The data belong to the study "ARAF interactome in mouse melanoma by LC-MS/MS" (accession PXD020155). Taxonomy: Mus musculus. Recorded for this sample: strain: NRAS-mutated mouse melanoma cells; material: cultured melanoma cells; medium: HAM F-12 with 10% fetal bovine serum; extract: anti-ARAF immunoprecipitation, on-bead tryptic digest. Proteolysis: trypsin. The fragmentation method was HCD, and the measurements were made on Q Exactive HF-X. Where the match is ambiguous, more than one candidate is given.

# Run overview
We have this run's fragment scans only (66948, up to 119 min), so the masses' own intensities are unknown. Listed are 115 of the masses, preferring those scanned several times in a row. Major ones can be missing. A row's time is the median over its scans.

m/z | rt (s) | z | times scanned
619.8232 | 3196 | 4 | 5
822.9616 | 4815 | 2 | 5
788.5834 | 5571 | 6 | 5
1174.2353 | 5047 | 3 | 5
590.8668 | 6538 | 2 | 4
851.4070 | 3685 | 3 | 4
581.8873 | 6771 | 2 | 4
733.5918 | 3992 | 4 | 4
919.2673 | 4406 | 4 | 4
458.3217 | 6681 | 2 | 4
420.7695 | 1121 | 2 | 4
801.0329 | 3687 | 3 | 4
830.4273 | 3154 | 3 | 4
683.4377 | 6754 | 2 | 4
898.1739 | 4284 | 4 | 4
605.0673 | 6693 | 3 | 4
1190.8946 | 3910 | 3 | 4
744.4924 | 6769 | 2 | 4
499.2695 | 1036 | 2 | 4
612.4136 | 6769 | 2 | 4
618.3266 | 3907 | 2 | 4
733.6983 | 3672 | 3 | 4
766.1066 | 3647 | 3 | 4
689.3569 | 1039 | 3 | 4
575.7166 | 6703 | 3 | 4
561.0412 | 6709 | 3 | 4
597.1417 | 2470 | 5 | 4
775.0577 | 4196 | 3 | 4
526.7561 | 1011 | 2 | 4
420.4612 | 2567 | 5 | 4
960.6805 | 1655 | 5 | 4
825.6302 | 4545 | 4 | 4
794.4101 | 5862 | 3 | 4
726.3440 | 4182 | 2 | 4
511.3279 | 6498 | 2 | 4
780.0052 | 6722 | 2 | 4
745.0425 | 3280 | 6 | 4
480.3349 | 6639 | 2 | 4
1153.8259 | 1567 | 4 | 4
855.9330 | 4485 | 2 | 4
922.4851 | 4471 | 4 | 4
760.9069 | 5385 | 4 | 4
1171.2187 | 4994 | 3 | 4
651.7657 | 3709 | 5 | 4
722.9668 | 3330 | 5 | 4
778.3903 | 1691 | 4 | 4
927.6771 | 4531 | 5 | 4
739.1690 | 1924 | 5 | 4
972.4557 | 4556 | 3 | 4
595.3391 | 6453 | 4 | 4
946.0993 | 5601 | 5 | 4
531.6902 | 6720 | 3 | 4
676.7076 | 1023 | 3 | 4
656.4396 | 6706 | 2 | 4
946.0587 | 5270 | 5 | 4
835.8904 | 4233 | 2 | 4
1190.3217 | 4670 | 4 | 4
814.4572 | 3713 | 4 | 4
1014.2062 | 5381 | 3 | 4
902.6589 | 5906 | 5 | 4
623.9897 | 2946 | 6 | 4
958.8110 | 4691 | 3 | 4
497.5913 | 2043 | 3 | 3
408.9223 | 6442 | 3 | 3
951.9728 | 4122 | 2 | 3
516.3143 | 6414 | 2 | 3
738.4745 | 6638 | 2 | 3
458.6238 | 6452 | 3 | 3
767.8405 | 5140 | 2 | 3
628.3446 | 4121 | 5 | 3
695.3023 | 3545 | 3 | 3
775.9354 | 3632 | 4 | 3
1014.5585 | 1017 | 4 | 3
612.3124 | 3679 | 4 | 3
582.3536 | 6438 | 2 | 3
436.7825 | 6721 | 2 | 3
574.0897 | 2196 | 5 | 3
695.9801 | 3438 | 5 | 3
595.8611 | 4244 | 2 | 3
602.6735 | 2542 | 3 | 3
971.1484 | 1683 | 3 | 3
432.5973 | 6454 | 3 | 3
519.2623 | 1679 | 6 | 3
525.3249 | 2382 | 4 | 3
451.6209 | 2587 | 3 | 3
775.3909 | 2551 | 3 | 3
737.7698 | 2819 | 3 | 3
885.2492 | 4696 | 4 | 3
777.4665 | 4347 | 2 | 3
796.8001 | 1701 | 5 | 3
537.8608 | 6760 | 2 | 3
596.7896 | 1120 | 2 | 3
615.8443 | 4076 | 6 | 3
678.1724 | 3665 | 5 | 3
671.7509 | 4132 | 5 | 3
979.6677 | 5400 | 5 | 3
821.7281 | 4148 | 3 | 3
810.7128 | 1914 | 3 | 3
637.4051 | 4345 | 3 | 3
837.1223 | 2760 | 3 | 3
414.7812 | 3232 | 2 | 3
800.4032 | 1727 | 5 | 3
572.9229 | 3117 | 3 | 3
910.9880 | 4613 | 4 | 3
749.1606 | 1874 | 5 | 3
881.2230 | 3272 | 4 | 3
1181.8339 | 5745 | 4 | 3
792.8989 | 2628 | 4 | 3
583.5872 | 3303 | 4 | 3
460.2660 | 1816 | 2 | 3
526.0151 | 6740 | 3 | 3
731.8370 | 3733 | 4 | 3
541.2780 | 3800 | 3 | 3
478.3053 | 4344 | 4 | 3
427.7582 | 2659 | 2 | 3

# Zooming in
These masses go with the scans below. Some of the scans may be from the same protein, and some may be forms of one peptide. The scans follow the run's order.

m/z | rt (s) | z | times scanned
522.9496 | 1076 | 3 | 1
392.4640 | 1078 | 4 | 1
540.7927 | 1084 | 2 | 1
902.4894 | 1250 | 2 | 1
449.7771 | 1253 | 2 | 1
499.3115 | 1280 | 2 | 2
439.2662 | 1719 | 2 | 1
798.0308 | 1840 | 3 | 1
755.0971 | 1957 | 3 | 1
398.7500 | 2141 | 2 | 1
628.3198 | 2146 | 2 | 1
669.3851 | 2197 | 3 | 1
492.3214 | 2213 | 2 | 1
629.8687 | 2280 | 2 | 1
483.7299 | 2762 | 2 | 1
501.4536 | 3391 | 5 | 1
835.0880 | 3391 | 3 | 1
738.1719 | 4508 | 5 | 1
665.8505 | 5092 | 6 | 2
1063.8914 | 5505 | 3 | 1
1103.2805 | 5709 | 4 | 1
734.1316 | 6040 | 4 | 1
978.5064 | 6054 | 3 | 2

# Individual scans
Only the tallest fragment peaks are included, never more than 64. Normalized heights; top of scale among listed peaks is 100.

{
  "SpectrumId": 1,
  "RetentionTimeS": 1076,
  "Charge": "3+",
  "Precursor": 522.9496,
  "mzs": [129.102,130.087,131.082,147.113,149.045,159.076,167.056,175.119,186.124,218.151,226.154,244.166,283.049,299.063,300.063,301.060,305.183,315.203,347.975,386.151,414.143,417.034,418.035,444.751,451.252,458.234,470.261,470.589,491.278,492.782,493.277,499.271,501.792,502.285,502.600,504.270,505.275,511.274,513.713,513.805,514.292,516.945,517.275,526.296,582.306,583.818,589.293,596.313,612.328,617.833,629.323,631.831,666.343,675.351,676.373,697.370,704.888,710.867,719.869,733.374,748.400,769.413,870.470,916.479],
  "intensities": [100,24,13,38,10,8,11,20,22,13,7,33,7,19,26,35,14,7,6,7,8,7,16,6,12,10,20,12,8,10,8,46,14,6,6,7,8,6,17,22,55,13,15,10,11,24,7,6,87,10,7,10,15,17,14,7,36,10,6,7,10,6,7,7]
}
Assignments: 147.11 is y1 +K; 218.15 is y2 +A; 305.18 is y3 +S; 491.28 is y5 +SV; 583.82 is y11++; 612.33 is y12++ +G; 676.37 is y13++ +K; 451.25 is y13+++; 704.89 is y14++ +G; 470.26 is y14+++; 748.40 is y15++ +S; 499.27 is y15+++; 159.08 is b2 +AS; 582.31 is b12++; 631.83 is b13++ +V; 675.35 is b14++ +S; 710.87 is b15++ +A; 129.10 is y1-H2O; 130.09 is y1-NH3; 589.29 is y6-NH3; 526.30 is y10-H2O++; 666.34 is b14-H2O++; 131.08 is a2; 516.95 is p-H2O+++; 517.28 is p-NH3+++
Top hit: ASGKGPHVRADSVSAK
ID confidence: firm, 99%
Source protein: Treacle protein (Tcof1, O08784)

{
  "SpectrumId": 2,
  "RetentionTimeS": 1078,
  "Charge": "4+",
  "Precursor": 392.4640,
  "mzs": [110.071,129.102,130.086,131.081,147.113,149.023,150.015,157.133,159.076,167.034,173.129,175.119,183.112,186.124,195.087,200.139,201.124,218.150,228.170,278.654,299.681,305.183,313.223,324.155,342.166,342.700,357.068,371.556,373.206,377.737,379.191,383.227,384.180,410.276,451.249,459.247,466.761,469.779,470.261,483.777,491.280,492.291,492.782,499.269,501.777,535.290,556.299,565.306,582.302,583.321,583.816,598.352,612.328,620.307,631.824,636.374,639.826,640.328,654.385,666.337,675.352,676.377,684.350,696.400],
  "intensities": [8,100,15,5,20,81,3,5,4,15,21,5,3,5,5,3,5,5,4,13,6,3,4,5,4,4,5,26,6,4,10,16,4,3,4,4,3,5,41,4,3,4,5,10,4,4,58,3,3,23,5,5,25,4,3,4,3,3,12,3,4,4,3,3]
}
Same neutral mass as scan 1, at another charge and at about the same time. Recurring here: scan 1's y3, y5, y11++, y12++, y13++, y13+++, y14+++ and y15+++.
Assignments: 147.11 is y1 +K; 218.15 is y2 +A; 305.18 is y3 +S; 491.28 is y5 +SV; 466.76 is y9++; 535.29 is y10++ +H; 583.82 is y11++ +P; 612.33 is y12++ +G; 676.38 is y13++ +K; 451.25 is y13+++; 470.26 is y14+++ +G; 499.27 is y15+++ +S; 159.08 is b2 +AS; 582.30 is b12++; 631.82 is b13++ +V; 675.35 is b14++ +S; 129.10 is y1-H2O; 130.09 is y1-NH3; 200.14 is y2-H2O; 201.12 is y2-NH3; 666.34 is b14-H2O++; 131.08 is a2; 110.07 is immonium H
Top hit: ASGKGPHVRADSVSAK
ID confidence: firm, 99%
Source protein: Treacle protein (Tcof1, O08784)

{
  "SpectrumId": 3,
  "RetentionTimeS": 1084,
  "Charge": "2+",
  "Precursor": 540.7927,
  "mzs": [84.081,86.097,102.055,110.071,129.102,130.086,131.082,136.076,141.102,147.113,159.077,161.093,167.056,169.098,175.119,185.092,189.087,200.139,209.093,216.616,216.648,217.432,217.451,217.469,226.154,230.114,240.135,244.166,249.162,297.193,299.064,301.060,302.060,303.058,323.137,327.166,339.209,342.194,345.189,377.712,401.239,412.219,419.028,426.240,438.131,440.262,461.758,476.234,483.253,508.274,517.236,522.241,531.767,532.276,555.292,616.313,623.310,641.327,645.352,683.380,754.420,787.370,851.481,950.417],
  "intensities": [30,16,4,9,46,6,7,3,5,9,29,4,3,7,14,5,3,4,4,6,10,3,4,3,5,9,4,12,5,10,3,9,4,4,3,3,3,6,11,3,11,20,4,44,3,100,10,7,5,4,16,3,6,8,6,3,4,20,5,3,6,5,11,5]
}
Assignments: 175.12 is y1 +R; 440.26 is y4 +PPA; 555.29 is y5 +D; 683.38 is y6 +K; 342.19 is y6++; 754.42 is y7 +A; 377.71 is y7++; 851.48 is y8 +P; 426.24 is y8++; 461.76 is y9++ +A; 159.08 is b2 +SA; 230.11 is b3 +A; 327.17 is b4 +P; 641.33 is b7 +AKD; 623.31 is b7-H2O; 131.08 is a2; 532.28 is p-NH3++; 141.10 is int AP-CO; 169.10 is int AP; 200.14 is int AK; 240.14 is int AAP; 297.19 is int PAK; 412.22 is int PAKD; 84.08 is immonium K-NH3
Top hit: SAAPAKDPPAR
ID confidence: firm, 99%
Source protein: Treacle protein (Tcof1, O08784)

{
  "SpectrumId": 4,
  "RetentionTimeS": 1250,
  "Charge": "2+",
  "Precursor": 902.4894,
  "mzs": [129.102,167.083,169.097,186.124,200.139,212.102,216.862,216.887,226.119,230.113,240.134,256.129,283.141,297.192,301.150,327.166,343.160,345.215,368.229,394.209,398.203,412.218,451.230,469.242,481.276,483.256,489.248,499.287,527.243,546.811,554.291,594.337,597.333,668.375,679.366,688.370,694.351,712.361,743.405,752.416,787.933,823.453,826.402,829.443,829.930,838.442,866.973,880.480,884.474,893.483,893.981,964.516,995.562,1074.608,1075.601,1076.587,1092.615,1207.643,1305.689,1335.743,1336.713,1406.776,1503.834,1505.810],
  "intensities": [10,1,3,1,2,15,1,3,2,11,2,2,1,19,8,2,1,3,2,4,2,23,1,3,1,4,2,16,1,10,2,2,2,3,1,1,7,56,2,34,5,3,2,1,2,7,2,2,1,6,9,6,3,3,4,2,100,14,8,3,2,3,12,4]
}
Compared with scan 3, the neutral mass is about 723.39 Da heavier. Shifted by that mass, divided by the ion's charge: scan 3's y6 to 1406.78 (y14 here), y8++ to 787.93 (y16++ here), y9++ to 823.45 (y17++ here).
Assignments: 345.22 is y3 +PTK; 499.29 is y5 +PG; 995.56 is y10; 1092.62 is y11 +P; 546.81 is y11++; 1207.64 is y12 +D; 1335.74 is y13 +K; 668.38 is y13++; 1406.78 is y14 +A; 1503.83 is y15 +P; 752.42 is y15++; 787.93 is y16++ +A; 823.45 is y17++ +A; 866.97 is y18++ +S; 230.11 is b3 +ASA; 301.15 is b4 +A; 398.20 is b5 +P; 469.24 is b6 +A; 597.33 is b7 +K; 712.36 is b8 +D; 1305.69 is b14; 829.44 is b18++; 129.10 is y1-H2O; 481.28 is y5-H2O; 1074.61 is y11-H2O; 1075.60 is y11-NH3; 743.41 is y15-H2O++; 212.10 is b3-H2O; 283.14 is b4-H2O; 451.23 is b6-H2O; 694.35 is b8-H2O; 893.48 is p-H2O++; 893.98 is p-NH3++; 169.10 is int AP; 200.14 is int AK; 226.12 is int APG; 240.13 is int AAP; 256.13 is int GPT; 297.19 is int PAK; 327.17 is int SAAP; 368.23 is int APAK; 412.22 is int PAKD; 594.34 is int PPARTA
Top hit: ASAAPAKDPPARTAPGPTK
ID confidence: firm, 99%
Source protein: Treacle protein (Tcof1, O08784)

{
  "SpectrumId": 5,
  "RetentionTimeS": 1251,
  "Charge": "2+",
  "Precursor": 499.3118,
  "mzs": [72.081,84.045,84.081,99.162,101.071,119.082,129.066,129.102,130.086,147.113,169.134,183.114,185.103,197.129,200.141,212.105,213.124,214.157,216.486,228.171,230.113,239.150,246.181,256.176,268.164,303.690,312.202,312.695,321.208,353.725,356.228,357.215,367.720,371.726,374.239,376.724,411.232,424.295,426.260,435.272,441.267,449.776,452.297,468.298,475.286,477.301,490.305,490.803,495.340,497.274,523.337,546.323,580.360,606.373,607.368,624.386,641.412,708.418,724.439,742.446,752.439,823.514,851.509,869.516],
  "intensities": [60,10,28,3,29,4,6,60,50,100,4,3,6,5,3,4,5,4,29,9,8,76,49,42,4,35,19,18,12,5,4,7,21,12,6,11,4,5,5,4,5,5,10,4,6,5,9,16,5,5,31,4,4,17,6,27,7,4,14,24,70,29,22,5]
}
Assignments: 147.11 is y1 +K; 246.18 is y2 +V; 374.24 is y3 +Q; 475.29 is y4 +T; 546.32 is y5 +A; 742.45 is y7 +PV; 371.73 is y7++; 449.78 is y8++ +R; 256.18 is b2 +VR; 452.30 is b4 +PV; 523.34 is b5 +A; 624.39 is b6 +T; 312.70 is b6++; 752.44 is b7 +Q; 376.72 is b7++; 851.51 is b8 +V; 426.26 is b8++; 129.10 is y1-H2O; 130.09 is y1-NH3; 228.17 is y2-H2O; 356.23 is y3-H2O; 357.22 is y3-NH3; 724.44 is y7-H2O; 441.27 is y8-NH3++; 239.15 is b2-NH3; 435.27 is b4-NH3; 606.37 is b6-H2O; 303.69 is b6-H2O++; 367.72 is b7-H2O++; 495.34 is a5; 823.51 is a8; 490.31 is p-H2O++; 490.80 is p-NH3++; 169.13 is int PV-CO; 197.13 is int PV; 212.11 is int TQ-H2O; 230.11 is int TQ; 268.16 is int PVA; 497.27 is int PVATQ; 72.08 is immonium V; 84.05 is immonium Q-NH3; 84.08 is immonium K-NH3; 101.07 is immonium Q
Top hit: VRPVATQVK
ID confidence: firm, 99%
Source protein: Treacle protein (Tcof1, O08784)

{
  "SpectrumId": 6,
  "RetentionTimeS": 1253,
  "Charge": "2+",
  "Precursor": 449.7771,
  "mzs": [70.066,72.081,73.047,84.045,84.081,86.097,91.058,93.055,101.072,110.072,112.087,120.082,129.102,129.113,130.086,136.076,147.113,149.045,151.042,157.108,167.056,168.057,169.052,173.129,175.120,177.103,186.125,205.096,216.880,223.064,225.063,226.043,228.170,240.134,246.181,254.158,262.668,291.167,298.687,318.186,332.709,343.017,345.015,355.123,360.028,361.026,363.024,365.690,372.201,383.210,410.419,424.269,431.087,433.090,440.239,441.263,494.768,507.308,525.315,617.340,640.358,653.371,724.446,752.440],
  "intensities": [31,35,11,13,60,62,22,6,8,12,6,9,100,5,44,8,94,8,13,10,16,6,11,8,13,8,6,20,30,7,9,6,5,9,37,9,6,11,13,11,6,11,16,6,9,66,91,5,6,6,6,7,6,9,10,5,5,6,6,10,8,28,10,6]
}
Compared with scan 5, this peptide measures about 99.07 Da lighter. Shared peaks include scan 5's y1 and y2. Moved by the same mass: scan 5's b5 to 424.27 (b4 here), b6 to 525.32 (b5 here), b7 to 653.37 (b6 here), b8 to 752.44 (b7 here).
Assignments: 147.11 is y1 +K; 246.18 is y2 +V; 254.16 is b2 +RP; 424.27 is b4 +VA; 525.32 is b5 +T; 653.37 is b6 +Q; 752.44 is b7 +V; 129.10 is y1-H2O; 130.09 is y1-NH3; 228.17 is y2-H2O; 507.31 is b5-H2O; 318.19 is b6-H2O++; 129.11 is a1; 724.45 is a7; 441.26 is p-NH3++; 70.07 is immonium P; 72.08 is immonium V; 84.05 is immonium Q-NH3; 84.08 is immonium K-NH3; 101.07 is immonium Q; 112.09 is immonium R-NH3
Top hit: RPVATQVK
ID confidence: firm, 98%
Source protein: Treacle protein (Tcof1, O08784)

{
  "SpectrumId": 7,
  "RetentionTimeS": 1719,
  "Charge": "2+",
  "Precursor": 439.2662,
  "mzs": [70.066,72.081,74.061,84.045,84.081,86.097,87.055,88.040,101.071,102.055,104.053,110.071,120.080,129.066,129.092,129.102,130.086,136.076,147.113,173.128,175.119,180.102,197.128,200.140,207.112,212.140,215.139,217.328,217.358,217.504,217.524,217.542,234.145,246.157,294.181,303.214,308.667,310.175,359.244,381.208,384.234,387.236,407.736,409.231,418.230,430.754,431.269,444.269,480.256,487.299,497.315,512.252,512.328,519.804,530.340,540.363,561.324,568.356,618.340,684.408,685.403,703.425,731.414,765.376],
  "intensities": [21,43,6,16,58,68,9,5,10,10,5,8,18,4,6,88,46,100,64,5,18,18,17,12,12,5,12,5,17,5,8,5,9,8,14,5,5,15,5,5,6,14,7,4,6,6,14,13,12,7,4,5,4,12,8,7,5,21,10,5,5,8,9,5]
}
Assignments: 147.11 is y1 +K; 310.18 is y2 +Y; 381.21 is y3 +A; 384.23 is b3 +NLR; 497.32 is b4 +L; 568.36 is b5 +A; 731.41 is b6 +Y; 129.10 is y1-H2O; 130.09 is y1-NH3; 87.06 is a1; 200.14 is a2; 540.36 is a5; 703.43 is a6; 430.75 is p-NH3++; 84.08 is immonium K-NH3; 86.10 is immonium L/I; 136.08 is immonium Y
Top hit: NLRLAYK
ID confidence: good, 85%
Source protein: Phosphatidylinositol-3-phosphate phosphatase MTMR1 (Mtmr1, Q9Z2C4)

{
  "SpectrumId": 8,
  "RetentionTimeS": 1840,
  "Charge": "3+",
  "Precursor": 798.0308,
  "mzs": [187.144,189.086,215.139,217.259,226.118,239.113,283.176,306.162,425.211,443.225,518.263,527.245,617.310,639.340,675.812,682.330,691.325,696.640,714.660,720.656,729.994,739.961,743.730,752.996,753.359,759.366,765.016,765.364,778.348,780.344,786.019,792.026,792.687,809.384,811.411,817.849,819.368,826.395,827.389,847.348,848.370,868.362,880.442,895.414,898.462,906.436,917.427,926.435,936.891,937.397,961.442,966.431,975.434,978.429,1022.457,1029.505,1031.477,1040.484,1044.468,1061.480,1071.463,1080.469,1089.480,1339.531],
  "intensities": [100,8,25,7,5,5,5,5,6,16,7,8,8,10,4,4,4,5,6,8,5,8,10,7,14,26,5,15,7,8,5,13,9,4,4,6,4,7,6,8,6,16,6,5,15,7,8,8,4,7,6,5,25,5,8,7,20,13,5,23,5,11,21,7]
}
Assignments: 306.16 is y3 +TSV; 443.23 is y4 +H; 639.34 is y6 +PV; 898.46 is y9 +SAT; 518.26 is y10++ +H; 617.31 is y12++ +PT; 1089.48 is y21++; 215.14 is b2 +TI; 975.43 is b19++; 425.21 is y4-H2O; 880.44 is y9-H2O; 1040.48 is y21-H3PO4++; 1080.47 is y21-H2O++; 1061.48 is b11-H3PO4; 1339.53 is b13-H2O; 817.85 is b16-H2O++; 868.36 is b17-H2O++; 926.44 is b19-H3PO4++; 966.43 is b19-H2O++; 187.14 is a2; 765.36 is p-H3PO4+++; 792.03 is p-H2O+++; 189.09 is int TS; 239.11 is int TH
Top hit: TISSSSERGSS(+79.97)PTHSATPVHTSV
ID confidence: tentative, 45%
Next best: TISSSSERGS(+79.97)SPTHSATPVHTSV - speculative, 10%; TISSS(+79.97)SERGSSPTHSATPVHTSV - speculative, 10%; TISSSS(+79.97)ERGSSPTHSATPVHTSV - speculative, 5%
Source protein: Phosphatidylinositol-3-phosphate phosphatase MTMR1 (Mtmr1, Q9Z2C4), if the peptide is right

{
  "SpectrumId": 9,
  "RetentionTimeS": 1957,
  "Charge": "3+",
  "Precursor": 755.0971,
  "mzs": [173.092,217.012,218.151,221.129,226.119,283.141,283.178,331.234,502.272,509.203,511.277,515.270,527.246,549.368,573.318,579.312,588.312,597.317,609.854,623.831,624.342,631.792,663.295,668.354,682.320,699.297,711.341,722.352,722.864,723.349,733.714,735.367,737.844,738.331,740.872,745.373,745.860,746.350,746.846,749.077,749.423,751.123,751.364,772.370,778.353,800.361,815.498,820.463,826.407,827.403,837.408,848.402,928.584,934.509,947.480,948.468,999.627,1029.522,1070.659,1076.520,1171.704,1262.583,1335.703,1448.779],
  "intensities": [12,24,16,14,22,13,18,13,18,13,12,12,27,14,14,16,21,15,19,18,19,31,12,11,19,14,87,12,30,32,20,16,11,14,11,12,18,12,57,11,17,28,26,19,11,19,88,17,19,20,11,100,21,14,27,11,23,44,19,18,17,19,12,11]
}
Assignments: 815.50 is y7; 928.58 is y8 +L; 999.63 is y9 +A; 1070.66 is y10 +A; 1171.70 is y11 +T; 173.09 is b2 +AT; 624.34 is b6; 820.46 is b8 +PV; 934.51 is b9 +N; 511.28 is b10++ +S; 597.32 is b12++ +AT; 1335.70 is b14 +AA; 668.35 is b14++; 1448.78 is b15 +L; 502.27 is b10-H2O++; 588.31 is b12-H2O++; 623.83 is b13-H2O++; 749.42 is p-NH3+++
Top hit: ATPRPTPVNSATAALPSKVKEK
ID confidence: good, 90%
Source protein: Treacle protein (Tcof1, O08784)

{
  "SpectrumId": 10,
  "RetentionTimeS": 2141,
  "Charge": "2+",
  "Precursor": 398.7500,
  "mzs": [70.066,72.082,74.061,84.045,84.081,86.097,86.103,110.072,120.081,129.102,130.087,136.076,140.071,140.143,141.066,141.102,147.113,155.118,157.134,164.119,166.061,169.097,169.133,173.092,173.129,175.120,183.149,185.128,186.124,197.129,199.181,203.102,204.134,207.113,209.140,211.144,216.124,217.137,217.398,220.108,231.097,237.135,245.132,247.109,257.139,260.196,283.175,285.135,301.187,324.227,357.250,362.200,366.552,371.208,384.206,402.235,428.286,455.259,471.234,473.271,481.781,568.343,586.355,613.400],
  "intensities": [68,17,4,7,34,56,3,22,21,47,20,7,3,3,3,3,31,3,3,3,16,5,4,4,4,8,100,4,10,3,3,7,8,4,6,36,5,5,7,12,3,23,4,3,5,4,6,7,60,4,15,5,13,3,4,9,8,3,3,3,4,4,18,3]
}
Assignments: 147.11 is y1 +K; 204.13 is y2 +G; 301.19 is y3 +P; 402.24 is y4 +T; 473.27 is y5 +A; 586.36 is y6 +L; 211.14 is b2 +PI; 324.23 is b3 +L; 129.10 is y1-H2O; 130.09 is y1-NH3; 186.12 is y2-H2O; 283.18 is y3-H2O; 455.26 is y5-H2O; 568.34 is y6-H2O; 183.15 is a2; 157.13 is int LA-CO; 173.09 is int AT; 185.13 is int LA; 70.07 is immonium P; 74.06 is immonium T; 84.08 is immonium K-NH3; 86.10 is immonium L/I
Top hit: PILATPGK
ID confidence: firm, 99%
Source protein: Treacle protein (Tcof1, O08784)

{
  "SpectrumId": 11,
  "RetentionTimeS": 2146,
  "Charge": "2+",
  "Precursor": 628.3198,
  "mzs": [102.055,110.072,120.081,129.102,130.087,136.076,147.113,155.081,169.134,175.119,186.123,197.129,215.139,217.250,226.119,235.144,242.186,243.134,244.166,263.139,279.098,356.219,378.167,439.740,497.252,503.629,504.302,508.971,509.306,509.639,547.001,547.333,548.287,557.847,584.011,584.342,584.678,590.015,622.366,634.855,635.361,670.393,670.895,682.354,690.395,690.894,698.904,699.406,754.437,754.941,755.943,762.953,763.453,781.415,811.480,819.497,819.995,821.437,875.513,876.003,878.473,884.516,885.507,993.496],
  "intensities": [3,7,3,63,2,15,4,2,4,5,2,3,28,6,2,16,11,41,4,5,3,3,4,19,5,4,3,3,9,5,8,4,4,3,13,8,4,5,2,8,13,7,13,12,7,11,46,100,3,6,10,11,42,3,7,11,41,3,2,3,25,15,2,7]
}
Assignments: 175.12 is y1 +R; 682.35 is y5; 781.42 is y6 +V; 878.47 is y7 +P; 439.74 is y7++; 993.50 is y8 +D; 497.25 is y8++; 263.14 is b2 +VY; 378.17 is b3 +D; 235.14 is a2; 102.06 is immonium E; 136.08 is immonium Y
Top hit: VYDPVSEYKR
ID confidence: firm, 99%
Source protein: Phosphatidylinositol-3-phosphate phosphatase MTMR1 (Mtmr1, Q9Z2C4)

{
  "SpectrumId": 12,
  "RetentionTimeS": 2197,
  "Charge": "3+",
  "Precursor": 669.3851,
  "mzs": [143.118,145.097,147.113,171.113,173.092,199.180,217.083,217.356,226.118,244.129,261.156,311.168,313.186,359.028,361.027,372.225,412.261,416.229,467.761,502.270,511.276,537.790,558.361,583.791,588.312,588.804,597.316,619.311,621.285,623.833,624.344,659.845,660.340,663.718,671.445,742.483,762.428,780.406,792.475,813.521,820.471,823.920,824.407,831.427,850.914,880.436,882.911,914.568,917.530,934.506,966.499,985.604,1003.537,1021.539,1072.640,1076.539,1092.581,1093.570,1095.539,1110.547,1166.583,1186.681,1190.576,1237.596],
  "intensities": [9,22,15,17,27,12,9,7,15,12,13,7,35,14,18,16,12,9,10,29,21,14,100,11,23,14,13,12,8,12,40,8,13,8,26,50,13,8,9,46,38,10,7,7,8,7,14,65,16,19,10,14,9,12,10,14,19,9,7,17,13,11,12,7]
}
Relative to scan 9, the neutral mass is about 257.14 Da lighter. Recurring here: scan 9's b2, b6, b8, b9, b10++ and b12++. Moved by the same mass: scan 9's y7 to 558.36 (y5 here), y8 to 671.45 (y6 here), y9 to 742.48 (y7 here), y10 to 813.52 (y8 here), y11 to 914.57 (y9 here).
Assignments: 147.11 is y1 +K; 558.36 is y5; 671.45 is y6 +L; 742.48 is y7 +A; 813.52 is y8 +A; 914.57 is y9 +T; 985.60 is y10 +A; 1072.64 is y11 +S; 1186.68 is y12 +N; 917.53 is y18++; 173.09 is b2 +AT; 624.34 is b6; 820.47 is b8 +PV; 934.51 is b9 +N; 467.76 is b9++; 1021.54 is b10 +S; 511.28 is b10++; 1092.58 is b11 +A; 597.32 is b12++ +T; 1003.54 is b10-H2O; 502.27 is b10-H2O++; 537.79 is b11-H2O++; 588.31 is b12-H2O++; 588.80 is b12-NH3++; 623.83 is b13-H2O++; 659.85 is b14-NH3++; 145.10 is a2; 792.48 is a8; 226.12 is int ATA-H2O; 244.13 is int ATA; 313.19 is int PSK
Top hit: ATPRPTPVNSATAALPSKVK
ID confidence: firm, 99%
Source protein: Treacle protein (Tcof1, O08784)

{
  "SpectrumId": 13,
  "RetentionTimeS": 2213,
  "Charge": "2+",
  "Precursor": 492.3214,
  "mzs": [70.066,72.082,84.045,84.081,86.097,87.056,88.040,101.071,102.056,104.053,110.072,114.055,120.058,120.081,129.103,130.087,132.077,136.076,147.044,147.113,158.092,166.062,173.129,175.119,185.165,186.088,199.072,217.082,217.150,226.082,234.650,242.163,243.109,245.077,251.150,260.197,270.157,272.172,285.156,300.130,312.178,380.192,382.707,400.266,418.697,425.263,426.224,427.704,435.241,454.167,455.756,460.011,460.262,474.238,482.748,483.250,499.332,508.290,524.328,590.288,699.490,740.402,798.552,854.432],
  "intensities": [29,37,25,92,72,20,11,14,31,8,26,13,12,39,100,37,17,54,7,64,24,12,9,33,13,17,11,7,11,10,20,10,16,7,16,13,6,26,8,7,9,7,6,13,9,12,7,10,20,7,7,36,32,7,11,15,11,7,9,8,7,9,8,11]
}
Assignments: 147.11 is y1 +K; 699.49 is y6; 798.55 is y7 +V; 186.09 is b2 +NA; 285.16 is b3 +V; 129.10 is y1-H2O; 130.09 is y1-NH3; 87.06 is a1; 158.09 is a2; 72.08 is immonium V; 84.08 is immonium K-NH3; 86.10 is immonium L/I
Top hit: NAVLRLAVK
ID confidence: good, 90%
Source protein: FERM, ARHGEF and pleckstrin domain-containing protein 2 (Farp2, Q91VS8)

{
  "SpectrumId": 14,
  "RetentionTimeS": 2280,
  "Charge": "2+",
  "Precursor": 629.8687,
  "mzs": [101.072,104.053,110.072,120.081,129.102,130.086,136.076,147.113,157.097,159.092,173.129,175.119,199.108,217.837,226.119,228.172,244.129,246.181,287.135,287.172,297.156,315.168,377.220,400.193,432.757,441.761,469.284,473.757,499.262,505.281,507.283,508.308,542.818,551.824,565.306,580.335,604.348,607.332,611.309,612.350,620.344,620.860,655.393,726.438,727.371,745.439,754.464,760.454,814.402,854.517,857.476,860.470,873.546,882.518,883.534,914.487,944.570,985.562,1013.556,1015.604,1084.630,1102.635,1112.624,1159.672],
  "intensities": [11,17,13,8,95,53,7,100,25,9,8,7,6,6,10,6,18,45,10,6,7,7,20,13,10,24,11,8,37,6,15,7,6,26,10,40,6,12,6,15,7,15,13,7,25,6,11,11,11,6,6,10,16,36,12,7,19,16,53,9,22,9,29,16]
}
Assignments: 147.11 is y1 +K; 246.18 is y2 +V; 377.22 is y3 +M; 505.28 is y4 +Q; 604.35 is y5 +V; 760.45 is y6 +R; 944.57 is y8 +AL; 1015.60 is y9 +A; 508.31 is y9++; 1102.64 is y10 +S; 551.82 is y10++; 1159.67 is y11 +G; 580.34 is y11++; 157.10 is b2 +VG; 244.13 is b3 +S; 315.17 is b4 +A; 655.39 is b7 +ALR; 754.46 is b8 +V; 882.52 is b9 +Q; 441.76 is b9++; 1013.56 is b10 +M; 507.28 is b10++; 1112.62 is b11 +V; 130.09 is y1-NH3; 228.17 is y2-H2O; 1084.63 is y10-H2O; 542.82 is y10-H2O++; 226.12 is b3-H2O; 297.16 is b4-H2O; 432.76 is b9-H2O++; 129.10 is a2; 287.17 is a4; 854.52 is a9; 985.56 is a10; 620.86 is p-H2O++; 287.14 is int GSAA; 101.07 is immonium Q; 104.05 is immonium M
Top hit: VGSAALRVQMVK
ID confidence: firm, 99%
Source protein: Treacle protein (Tcof1, O08784)
Apparently also in the isolation window: RGGEVLDSSQDDIKLEK (3+), giving 400.19 is b4; 499.26 is b5; 612.35 is b6; 727.37 is b7; 814.40 is b8; 860.47 is y7

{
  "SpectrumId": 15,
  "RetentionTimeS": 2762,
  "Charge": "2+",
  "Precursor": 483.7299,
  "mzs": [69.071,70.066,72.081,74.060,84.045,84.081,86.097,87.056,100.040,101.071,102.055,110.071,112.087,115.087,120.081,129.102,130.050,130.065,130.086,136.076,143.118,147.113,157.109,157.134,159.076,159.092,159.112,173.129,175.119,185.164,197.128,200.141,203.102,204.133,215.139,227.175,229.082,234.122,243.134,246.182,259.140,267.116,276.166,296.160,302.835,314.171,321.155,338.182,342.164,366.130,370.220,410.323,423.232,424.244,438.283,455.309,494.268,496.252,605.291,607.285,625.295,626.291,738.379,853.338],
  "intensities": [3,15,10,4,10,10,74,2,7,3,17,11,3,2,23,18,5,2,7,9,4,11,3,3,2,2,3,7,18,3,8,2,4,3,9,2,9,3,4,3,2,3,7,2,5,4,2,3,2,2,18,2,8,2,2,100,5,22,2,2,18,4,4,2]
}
Assignments: 175.12 is y1 +R; 338.18 is y2 +Y; 496.25 is y4 +GT; 625.30 is y5 +E; 738.38 is y6 +I; 100.04 is b1 +(+42.01)-G; 229.08 is b2 +E; 342.16 is b3 +I; 157.11 is y1-H2O; 321.16 is y2-NH3; 607.29 is y5-H2O; 314.17 is a3; 74.06 is immonium T; 84.05 is immonium E-H2O; 86.10 is immonium L/I; 102.06 is immonium E; 112.09 is immonium R-NH3; 136.08 is immonium Y
Top hit: (+42.01)-GEIEGTYR
ID confidence: firm, 99%
Source protein: FERM, ARHGEF and pleckstrin domain-containing protein 2 (Farp2, Q91VS8)

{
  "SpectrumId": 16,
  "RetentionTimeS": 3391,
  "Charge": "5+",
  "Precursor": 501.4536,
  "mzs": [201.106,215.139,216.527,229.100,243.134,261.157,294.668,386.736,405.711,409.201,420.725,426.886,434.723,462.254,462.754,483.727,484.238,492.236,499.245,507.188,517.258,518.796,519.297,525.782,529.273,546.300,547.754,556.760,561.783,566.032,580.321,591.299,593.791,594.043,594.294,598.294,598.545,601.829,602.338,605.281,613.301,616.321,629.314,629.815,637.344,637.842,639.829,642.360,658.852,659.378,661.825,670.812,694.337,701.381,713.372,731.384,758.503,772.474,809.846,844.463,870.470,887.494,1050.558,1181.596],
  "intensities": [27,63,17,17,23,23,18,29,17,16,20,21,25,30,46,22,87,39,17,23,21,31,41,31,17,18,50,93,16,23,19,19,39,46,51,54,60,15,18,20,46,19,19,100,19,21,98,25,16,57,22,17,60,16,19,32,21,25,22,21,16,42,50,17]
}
Assignments: 261.16 is y2 +NK; 546.30 is y4 +RE; 659.38 is y5 +I; 772.47 is y6 +I; 386.74 is y6++; 887.49 is y7 +D; 1050.56 is y8 +Y; 525.78 is y8++; 1181.60 is y9 +M; 591.30 is y9++; 639.83 is y10++ +P; 426.89 is y10+++; 243.13 is b2 +LE; 844.46 is b7; 613.30 is b10++ +HED; 409.20 is b10+++; 661.83 is b11++ +P; 529.27 is y4-NH3; 642.36 is y5-NH3; 870.47 is y7-NH3; 215.14 is a2; 507.19 is int DPMY
Top hit: LEQFRVAHEDPMYDIIRENK
ID confidence: firm, 99%
Source protein: Retinitis pigmentosa 9 protein homolog (rp9, P97762)

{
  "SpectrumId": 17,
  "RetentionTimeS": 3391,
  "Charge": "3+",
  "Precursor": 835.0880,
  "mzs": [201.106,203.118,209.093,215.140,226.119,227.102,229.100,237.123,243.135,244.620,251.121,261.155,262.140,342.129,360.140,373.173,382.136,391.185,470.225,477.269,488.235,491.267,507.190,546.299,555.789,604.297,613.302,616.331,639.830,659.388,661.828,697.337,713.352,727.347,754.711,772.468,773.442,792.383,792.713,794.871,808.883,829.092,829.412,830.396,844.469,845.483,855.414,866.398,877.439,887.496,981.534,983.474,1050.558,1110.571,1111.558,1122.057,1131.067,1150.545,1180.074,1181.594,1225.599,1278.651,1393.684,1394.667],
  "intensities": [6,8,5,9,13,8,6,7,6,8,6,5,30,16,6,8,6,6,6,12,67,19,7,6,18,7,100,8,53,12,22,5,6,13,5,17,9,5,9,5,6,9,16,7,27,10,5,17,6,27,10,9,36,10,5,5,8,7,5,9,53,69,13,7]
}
The same neutral mass as scan 16, in a different charge state and at about the same time. The peaks in common include that scan's y2, y4, y5, y6, y7, y8, y9 and y10++.
Assignments: 261.16 is y2 +NK; 546.30 is y4 +RE; 659.39 is y5 +I; 772.47 is y6 +I; 887.50 is y7 +D; 1050.56 is y8 +Y; 1181.59 is y9 +M; 1278.65 is y10 +P; 639.83 is y10++; 1393.68 is y11 +D; 697.34 is y11++; 830.40 is y13++ +HE; 1131.07 is y18++; 243.14 is b2 +LE; 844.47 is b7; 981.53 is b8 +H; 491.27 is b8++; 1110.57 is b9 +E; 555.79 is b9++; 1225.60 is b10 +D; 613.30 is b10++; 661.83 is b11++ +P; 727.35 is b12++ +M; 808.88 is b13++ +Y; 866.40 is b14++ +D; 1122.06 is b18++; 373.17 is y3-NH3; 604.30 is b10-H2O++; 215.14 is a2; 829.41 is p-NH3+++; 201.11 is int PM-CO; 229.10 is int PM; 342.13 is int EDP; 382.14 is int HED; 507.19 is int DPMY
Top hit: LEQFRVAHEDPMYDIIRENK
ID confidence: firm, 99%
Source protein: Retinitis pigmentosa 9 protein homolog (rp9, P97762)

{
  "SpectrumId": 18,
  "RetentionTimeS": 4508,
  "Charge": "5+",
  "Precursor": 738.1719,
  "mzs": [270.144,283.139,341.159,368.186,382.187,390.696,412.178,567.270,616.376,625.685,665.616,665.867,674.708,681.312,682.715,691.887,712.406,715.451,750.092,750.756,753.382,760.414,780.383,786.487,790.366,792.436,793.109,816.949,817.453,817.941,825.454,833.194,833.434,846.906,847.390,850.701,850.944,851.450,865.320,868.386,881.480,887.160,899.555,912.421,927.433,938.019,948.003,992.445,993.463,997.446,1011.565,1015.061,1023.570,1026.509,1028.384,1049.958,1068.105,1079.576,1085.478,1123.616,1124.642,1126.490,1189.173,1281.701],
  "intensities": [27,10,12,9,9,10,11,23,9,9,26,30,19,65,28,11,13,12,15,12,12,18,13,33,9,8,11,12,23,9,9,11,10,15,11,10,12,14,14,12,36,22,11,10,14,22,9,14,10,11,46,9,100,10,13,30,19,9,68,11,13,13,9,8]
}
Assignments: 691.89 is y11++; 760.41 is y12++ +H; 816.95 is y13++ +I; 881.48 is y14++ +E; 938.02 is y15++ +L; 625.69 is y15+++; 1011.57 is y16++ +F; 674.71 is y16+++; 1068.11 is y17++ +I; 712.41 is y17+++; 1124.64 is y18++ +L; 750.09 is y18+++; 1189.17 is y19++ +E; 793.11 is y19+++; 1281.70 is y21++ +NA; 887.16 is y22+++ +P; 865.32 is b9; 1028.38 is b10 +Y; 283.14 is int PNA
Top hit: GGGYENESAYPNAELIFLEIHNIHVMRESLRK
ID confidence: good, 90%
Source protein: Phosphatidylinositol-3-phosphate phosphatase MTMR1 (Mtmr1, Q9Z2C4)

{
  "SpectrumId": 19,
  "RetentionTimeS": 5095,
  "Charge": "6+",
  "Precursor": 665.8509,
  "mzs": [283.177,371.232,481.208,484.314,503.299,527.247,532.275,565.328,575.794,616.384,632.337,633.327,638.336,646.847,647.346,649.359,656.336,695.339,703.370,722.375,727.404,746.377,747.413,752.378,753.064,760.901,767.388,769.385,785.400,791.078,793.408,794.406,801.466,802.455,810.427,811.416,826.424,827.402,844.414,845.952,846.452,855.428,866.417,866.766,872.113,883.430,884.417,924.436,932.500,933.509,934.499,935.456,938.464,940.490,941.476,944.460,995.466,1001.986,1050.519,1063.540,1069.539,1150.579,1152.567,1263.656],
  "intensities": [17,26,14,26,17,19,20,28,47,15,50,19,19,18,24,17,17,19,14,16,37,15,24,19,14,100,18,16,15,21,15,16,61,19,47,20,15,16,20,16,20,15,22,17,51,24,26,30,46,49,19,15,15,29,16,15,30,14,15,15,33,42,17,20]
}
Assignments: 503.30 is y4; 616.38 is y5 +L; 801.47 is y7 +GQ; 932.50 is y8 +M; 1063.54 is y9 +M; 532.28 is y9++; 1150.58 is y10 +S; 575.79 is y10++; 1263.66 is y11 +L; 632.34 is y11++; 746.38 is y13++ +DI; 767.39 is y21+++; 938.46 is y26+++; 371.23 is b3 +KEI; 484.31 is b4 +I; 727.40 is b6 +QD; 646.85 is b11++; 760.90 is b13++ +LD; 810.43 is b14++ +V; 845.95 is b15++ +A; 753.06 is b20+++; 791.08 is b22+++ +GG; 872.11 is b24+++ +QD; 638.34 is b11-NH3++; 752.38 is b13-NH3++; 647.35 is b11++ isotope; 846.45 is b15++ isotope; 933.51 is y8 isotope
Top hit: KEIIQDVTLHDLDVANARPQGGQDILSMMGQLMKPK
ID confidence: firm, 99%
Source protein: RuvB-like 1 (Ruvbl1, P60122)

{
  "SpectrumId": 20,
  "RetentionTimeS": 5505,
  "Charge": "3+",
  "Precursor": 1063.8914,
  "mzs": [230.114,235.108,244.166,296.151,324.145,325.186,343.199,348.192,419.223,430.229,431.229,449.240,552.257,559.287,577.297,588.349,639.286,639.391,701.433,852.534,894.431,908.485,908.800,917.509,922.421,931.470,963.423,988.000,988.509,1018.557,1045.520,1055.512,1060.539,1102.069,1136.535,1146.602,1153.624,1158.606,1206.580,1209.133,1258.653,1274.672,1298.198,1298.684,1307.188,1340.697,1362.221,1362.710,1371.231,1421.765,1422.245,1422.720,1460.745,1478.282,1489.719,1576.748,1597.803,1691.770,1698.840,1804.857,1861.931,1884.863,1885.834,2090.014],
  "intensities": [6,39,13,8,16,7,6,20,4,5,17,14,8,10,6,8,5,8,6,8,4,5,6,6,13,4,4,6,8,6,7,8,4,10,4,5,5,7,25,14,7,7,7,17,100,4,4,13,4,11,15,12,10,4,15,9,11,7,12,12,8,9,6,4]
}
Assignments: 588.35 is y5; 701.43 is y6 +L; 917.51 is y8 +SE; 1018.56 is y9 +T; 1146.60 is y10 +Q; 1274.67 is y11 +Q; 1460.75 is y12 +W; 1597.80 is y13 +H; 1698.84 is y14 +T; 1861.93 is y15 +Y; 931.47 is y15++; 988.00 is y16++ +I; 2090.01 is y17 +D; 1045.52 is y17++; 1102.07 is y18++ +L; 1158.61 is y19++ +L; 1209.13 is y20++ +T; 1258.65 is y21++ +V; 1307.19 is y22++ +P; 1371.23 is y23++ +Q; 1421.77 is y24++ +T; 1478.28 is y25++ +L; 235.11 is b2 +SF; 348.19 is b3 +L; 449.24 is b4 +T; 577.30 is b5 +Q; 1298.20 is y22-H2O++; 1298.68 is y22-NH3++; 1362.22 is y23-H2O++; 1362.71 is y23-NH3++; 431.23 is b4-H2O; 559.29 is b5-H2O; 230.11 is int TQ; 325.19 is int QPV; 343.20 is int LTQ; 988.51 is y16++ isotope
Top hit: SFLTQPVTLLDIYTHWQQTSELGQKQK
ID confidence: firm, 99%
Source protein: Treacle protein (Tcof1, O08784)
Apparently also in the isolation window: HWLDSPWPGFFNVDGEPK (2+), giving 244.17 is y2; 324.15 is b2; 430.23 is y4; 552.26 is b4; 639.29 is b5; 922.42 is b7; 1206.58 is y11; 1489.72 is y13; 1576.75 is y14; 1691.77 is y15; 1804.86 is y16

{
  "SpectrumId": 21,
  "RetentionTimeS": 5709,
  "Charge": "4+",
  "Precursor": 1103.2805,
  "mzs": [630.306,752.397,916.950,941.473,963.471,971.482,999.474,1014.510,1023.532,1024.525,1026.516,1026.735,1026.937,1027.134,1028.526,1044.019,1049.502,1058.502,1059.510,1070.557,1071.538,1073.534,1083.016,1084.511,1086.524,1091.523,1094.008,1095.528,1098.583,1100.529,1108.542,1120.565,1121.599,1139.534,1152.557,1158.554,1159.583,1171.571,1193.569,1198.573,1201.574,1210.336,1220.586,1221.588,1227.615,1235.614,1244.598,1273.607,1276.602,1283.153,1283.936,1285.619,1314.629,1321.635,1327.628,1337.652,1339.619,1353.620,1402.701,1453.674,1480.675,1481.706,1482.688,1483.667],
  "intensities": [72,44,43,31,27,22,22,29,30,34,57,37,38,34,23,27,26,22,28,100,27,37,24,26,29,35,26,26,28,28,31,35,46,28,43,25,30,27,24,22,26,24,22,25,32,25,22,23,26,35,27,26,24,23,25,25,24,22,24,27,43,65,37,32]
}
Assignments: no ion series assigned
Top hit: not identified

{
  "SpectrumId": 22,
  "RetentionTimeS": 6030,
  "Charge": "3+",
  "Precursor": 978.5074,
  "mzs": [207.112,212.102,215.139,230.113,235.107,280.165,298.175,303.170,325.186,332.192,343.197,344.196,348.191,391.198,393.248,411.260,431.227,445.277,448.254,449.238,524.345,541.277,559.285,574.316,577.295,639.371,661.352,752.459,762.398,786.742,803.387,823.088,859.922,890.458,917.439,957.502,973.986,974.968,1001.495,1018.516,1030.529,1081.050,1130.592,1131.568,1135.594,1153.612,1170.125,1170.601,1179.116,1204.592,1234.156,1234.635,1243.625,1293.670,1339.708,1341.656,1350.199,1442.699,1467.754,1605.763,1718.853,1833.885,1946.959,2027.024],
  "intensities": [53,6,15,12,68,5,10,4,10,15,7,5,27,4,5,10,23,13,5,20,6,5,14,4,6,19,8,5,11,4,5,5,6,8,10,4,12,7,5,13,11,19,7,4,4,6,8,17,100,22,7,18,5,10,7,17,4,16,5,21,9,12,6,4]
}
Compared with scan 20, this peptide measures about 256.15 Da lighter. Recurring here: scan 20's b2, b3, b4 and b5. Moved by the same mass: that scan's y5 to 332.19 (y3 here), y6 to 445.28 (y4 here), y8 to 661.35 (y6 here), y9 to 762.40 (y7 here), y10 to 890.46 (y8 here).
Assignments: 332.19 is y3 +GQK; 445.28 is y4 +L; 574.32 is y5 +E; 661.35 is y6 +S; 762.40 is y7 +T; 890.46 is y8 +Q; 1018.52 is y9 +Q; 1204.59 is y10 +W; 1341.66 is y11 +H; 1442.70 is y12 +T; 1605.76 is y13 +Y; 803.39 is y13++; 1718.85 is y14 +I; 859.92 is y14++; 1833.89 is y15 +D; 917.44 is y15++; 1946.96 is y16 +L; 973.99 is y16++; 1030.53 is y17++ +L; 1081.05 is y18++ +T; 1130.59 is y19++ +V; 1179.12 is y20++ +P; 1293.67 is y22++ +TQ; 1350.20 is y23++ +L; 235.11 is b2 +SF; 348.19 is b3 +L; 449.24 is b4 +T; 577.30 is b5 +Q; 1001.50 is y9-NH3; 1170.60 is y20-NH3++; 1234.64 is y21-NH3++; 431.23 is b4-H2O; 559.29 is b5-H2O; 2027.02 is b17-NH3; 207.11 is a2; 212.10 is int TQ-H2O; 215.14 is int LT; 230.11 is int TQ; 280.17 is int PVT-H2O; 298.18 is int PVT; 325.19 is int QPV; 343.20 is int LTQ; 411.26 is int PVTL; 524.35 is int PVTLL; 639.37 is int PVTLLD
Top hit: SFLTQPVTLLDIYTHWQQTSELGQK
ID confidence: firm, 99%
Source protein: Treacle protein (Tcof1, O08784)

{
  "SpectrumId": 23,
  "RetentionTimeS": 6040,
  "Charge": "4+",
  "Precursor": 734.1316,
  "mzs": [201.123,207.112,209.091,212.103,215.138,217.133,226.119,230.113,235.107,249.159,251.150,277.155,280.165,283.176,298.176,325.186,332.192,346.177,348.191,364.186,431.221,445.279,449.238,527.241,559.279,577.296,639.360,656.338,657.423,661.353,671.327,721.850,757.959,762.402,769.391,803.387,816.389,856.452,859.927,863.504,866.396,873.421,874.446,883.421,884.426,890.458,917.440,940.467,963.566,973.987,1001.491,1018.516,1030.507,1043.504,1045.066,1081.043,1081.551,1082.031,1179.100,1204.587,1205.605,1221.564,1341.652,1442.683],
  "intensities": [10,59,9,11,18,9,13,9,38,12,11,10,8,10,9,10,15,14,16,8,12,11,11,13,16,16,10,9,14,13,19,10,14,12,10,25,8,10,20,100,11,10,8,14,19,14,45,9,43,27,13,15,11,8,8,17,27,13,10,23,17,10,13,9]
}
The same neutral mass as scan 22, in a different charge state and at about the same time. The peaks in common include scan 22's y12, y13++, y14++, y15++, y16++, y17++, y18++ and y20++.
Assignments: 332.19 is y3 +GQK; 445.28 is y4 +L; 661.35 is y6 +SE; 762.40 is y7 +T; 890.46 is y8 +Q; 1018.52 is y9 +Q; 1204.59 is y10 +W; 1341.65 is y11 +H; 671.33 is y11++; 1442.68 is y12 +T; 721.85 is y12++; 803.39 is y13++ +Y; 859.93 is y14++ +I; 917.44 is y15++ +D; 973.99 is y16++ +L; 1030.51 is y17++ +L; 1081.04 is y18++ +T; 1179.10 is y20++ +PV; 235.11 is b2 +SF; 348.19 is b3 +L; 449.24 is b4 +T; 577.30 is b5 +Q; 873.42 is y8-NH3; 1001.49 is y9-NH3; 431.22 is b4-H2O; 559.28 is b5-H2O; 656.34 is b6-H2O; 856.45 is b8-H2O; 207.11 is a2; 201.12 is int VT; 212.10 is int TQ-H2O; 215.14 is int LT; 226.12 is int QP; 230.11 is int TQ; 249.16 is int IY-CO; 277.16 is int IY; 280.17 is int PVT-H2O; 298.18 is int PVT; 325.19 is int QPV; 1081.55 is y18++ isotope
Top hit: SFLTQPVTLLDIYTHWQQTSELGQK
ID confidence: firm, 99%
Source protein: Treacle protein (Tcof1, O08784)

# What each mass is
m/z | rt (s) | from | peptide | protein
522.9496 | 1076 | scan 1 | ASGKGPHVRADSVSAK | Tcof1
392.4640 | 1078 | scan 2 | ASGKGPHVRADSVSAK | Tcof1
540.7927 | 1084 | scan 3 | SAAPAKDPPAR | Tcof1
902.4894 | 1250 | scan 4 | ASAAPAKDPPARTAPGPTK | Tcof1
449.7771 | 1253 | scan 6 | RPVATQVK | Tcof1
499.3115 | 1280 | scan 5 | VRPVATQVK | Tcof1
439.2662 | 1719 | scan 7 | NLRLAYK | Mtmr1
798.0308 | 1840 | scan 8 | TISSSSERGSS(+79.97)PTHSATPVHTSV (only a guess) | Mtmr1, if the peptide is right
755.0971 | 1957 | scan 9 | ATPRPTPVNSATAALPSKVKEK | Tcof1
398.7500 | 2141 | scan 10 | PILATPGK | Tcof1
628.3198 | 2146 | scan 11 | VYDPVSEYKR | Mtmr1
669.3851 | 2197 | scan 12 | ATPRPTPVNSATAALPSKVK | Tcof1
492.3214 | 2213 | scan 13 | NAVLRLAVK | Farp2
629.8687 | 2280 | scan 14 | VGSAALRVQMVK | Tcof1
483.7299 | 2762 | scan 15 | (+42.01)-GEIEGTYR | Farp2
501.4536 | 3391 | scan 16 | LEQFRVAHEDPMYDIIRENK | rp9
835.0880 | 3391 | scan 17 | LEQFRVAHEDPMYDIIRENK | rp9
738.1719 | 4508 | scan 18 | GGGYENESAYPNAELIFLEIHNIHVMRESLRK | Mtmr1
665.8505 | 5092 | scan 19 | KEIIQDVTLHDLDVANARPQGGQDILSMMGQLMKPK | Ruvbl1
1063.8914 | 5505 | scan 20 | SFLTQPVTLLDIYTHWQQTSELGQKQK | Tcof1
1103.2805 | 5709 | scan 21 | no label | -
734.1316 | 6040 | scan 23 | SFLTQPVTLLDIYTHWQQTSELGQK | Tcof1
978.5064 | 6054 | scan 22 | SFLTQPVTLLDIYTHWQQTSELGQK | Tcof1

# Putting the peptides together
- Scans 1, 2, 3, 4, 5, 6, 9, 10, 12, 14, 20, 22 and 23: 11 peptides of Treacle protein (Tcof1, O08784). These scans cover residues 38-64, 103-124, 223-241, 298-313, 320-327, 469-480 and 513-521 of its 1320 residues.
- Scans 7, 11 and 18: 3 peptides of Phosphatidylinositol-3-phosphate phosphatase MTMR1 (Mtmr1, Q9Z2C4). These scans cover residues 185-191, 233-242 and 359-390 of its 669 residues. Scan 8 may belong here too.
- Scans 13 and 15: 2 peptides of FERM, ARHGEF and pleckstrin domain-containing protein 2 (Farp2, Q91VS8). These scans cover residues 2-9 and 114-122 of its 1065 residues.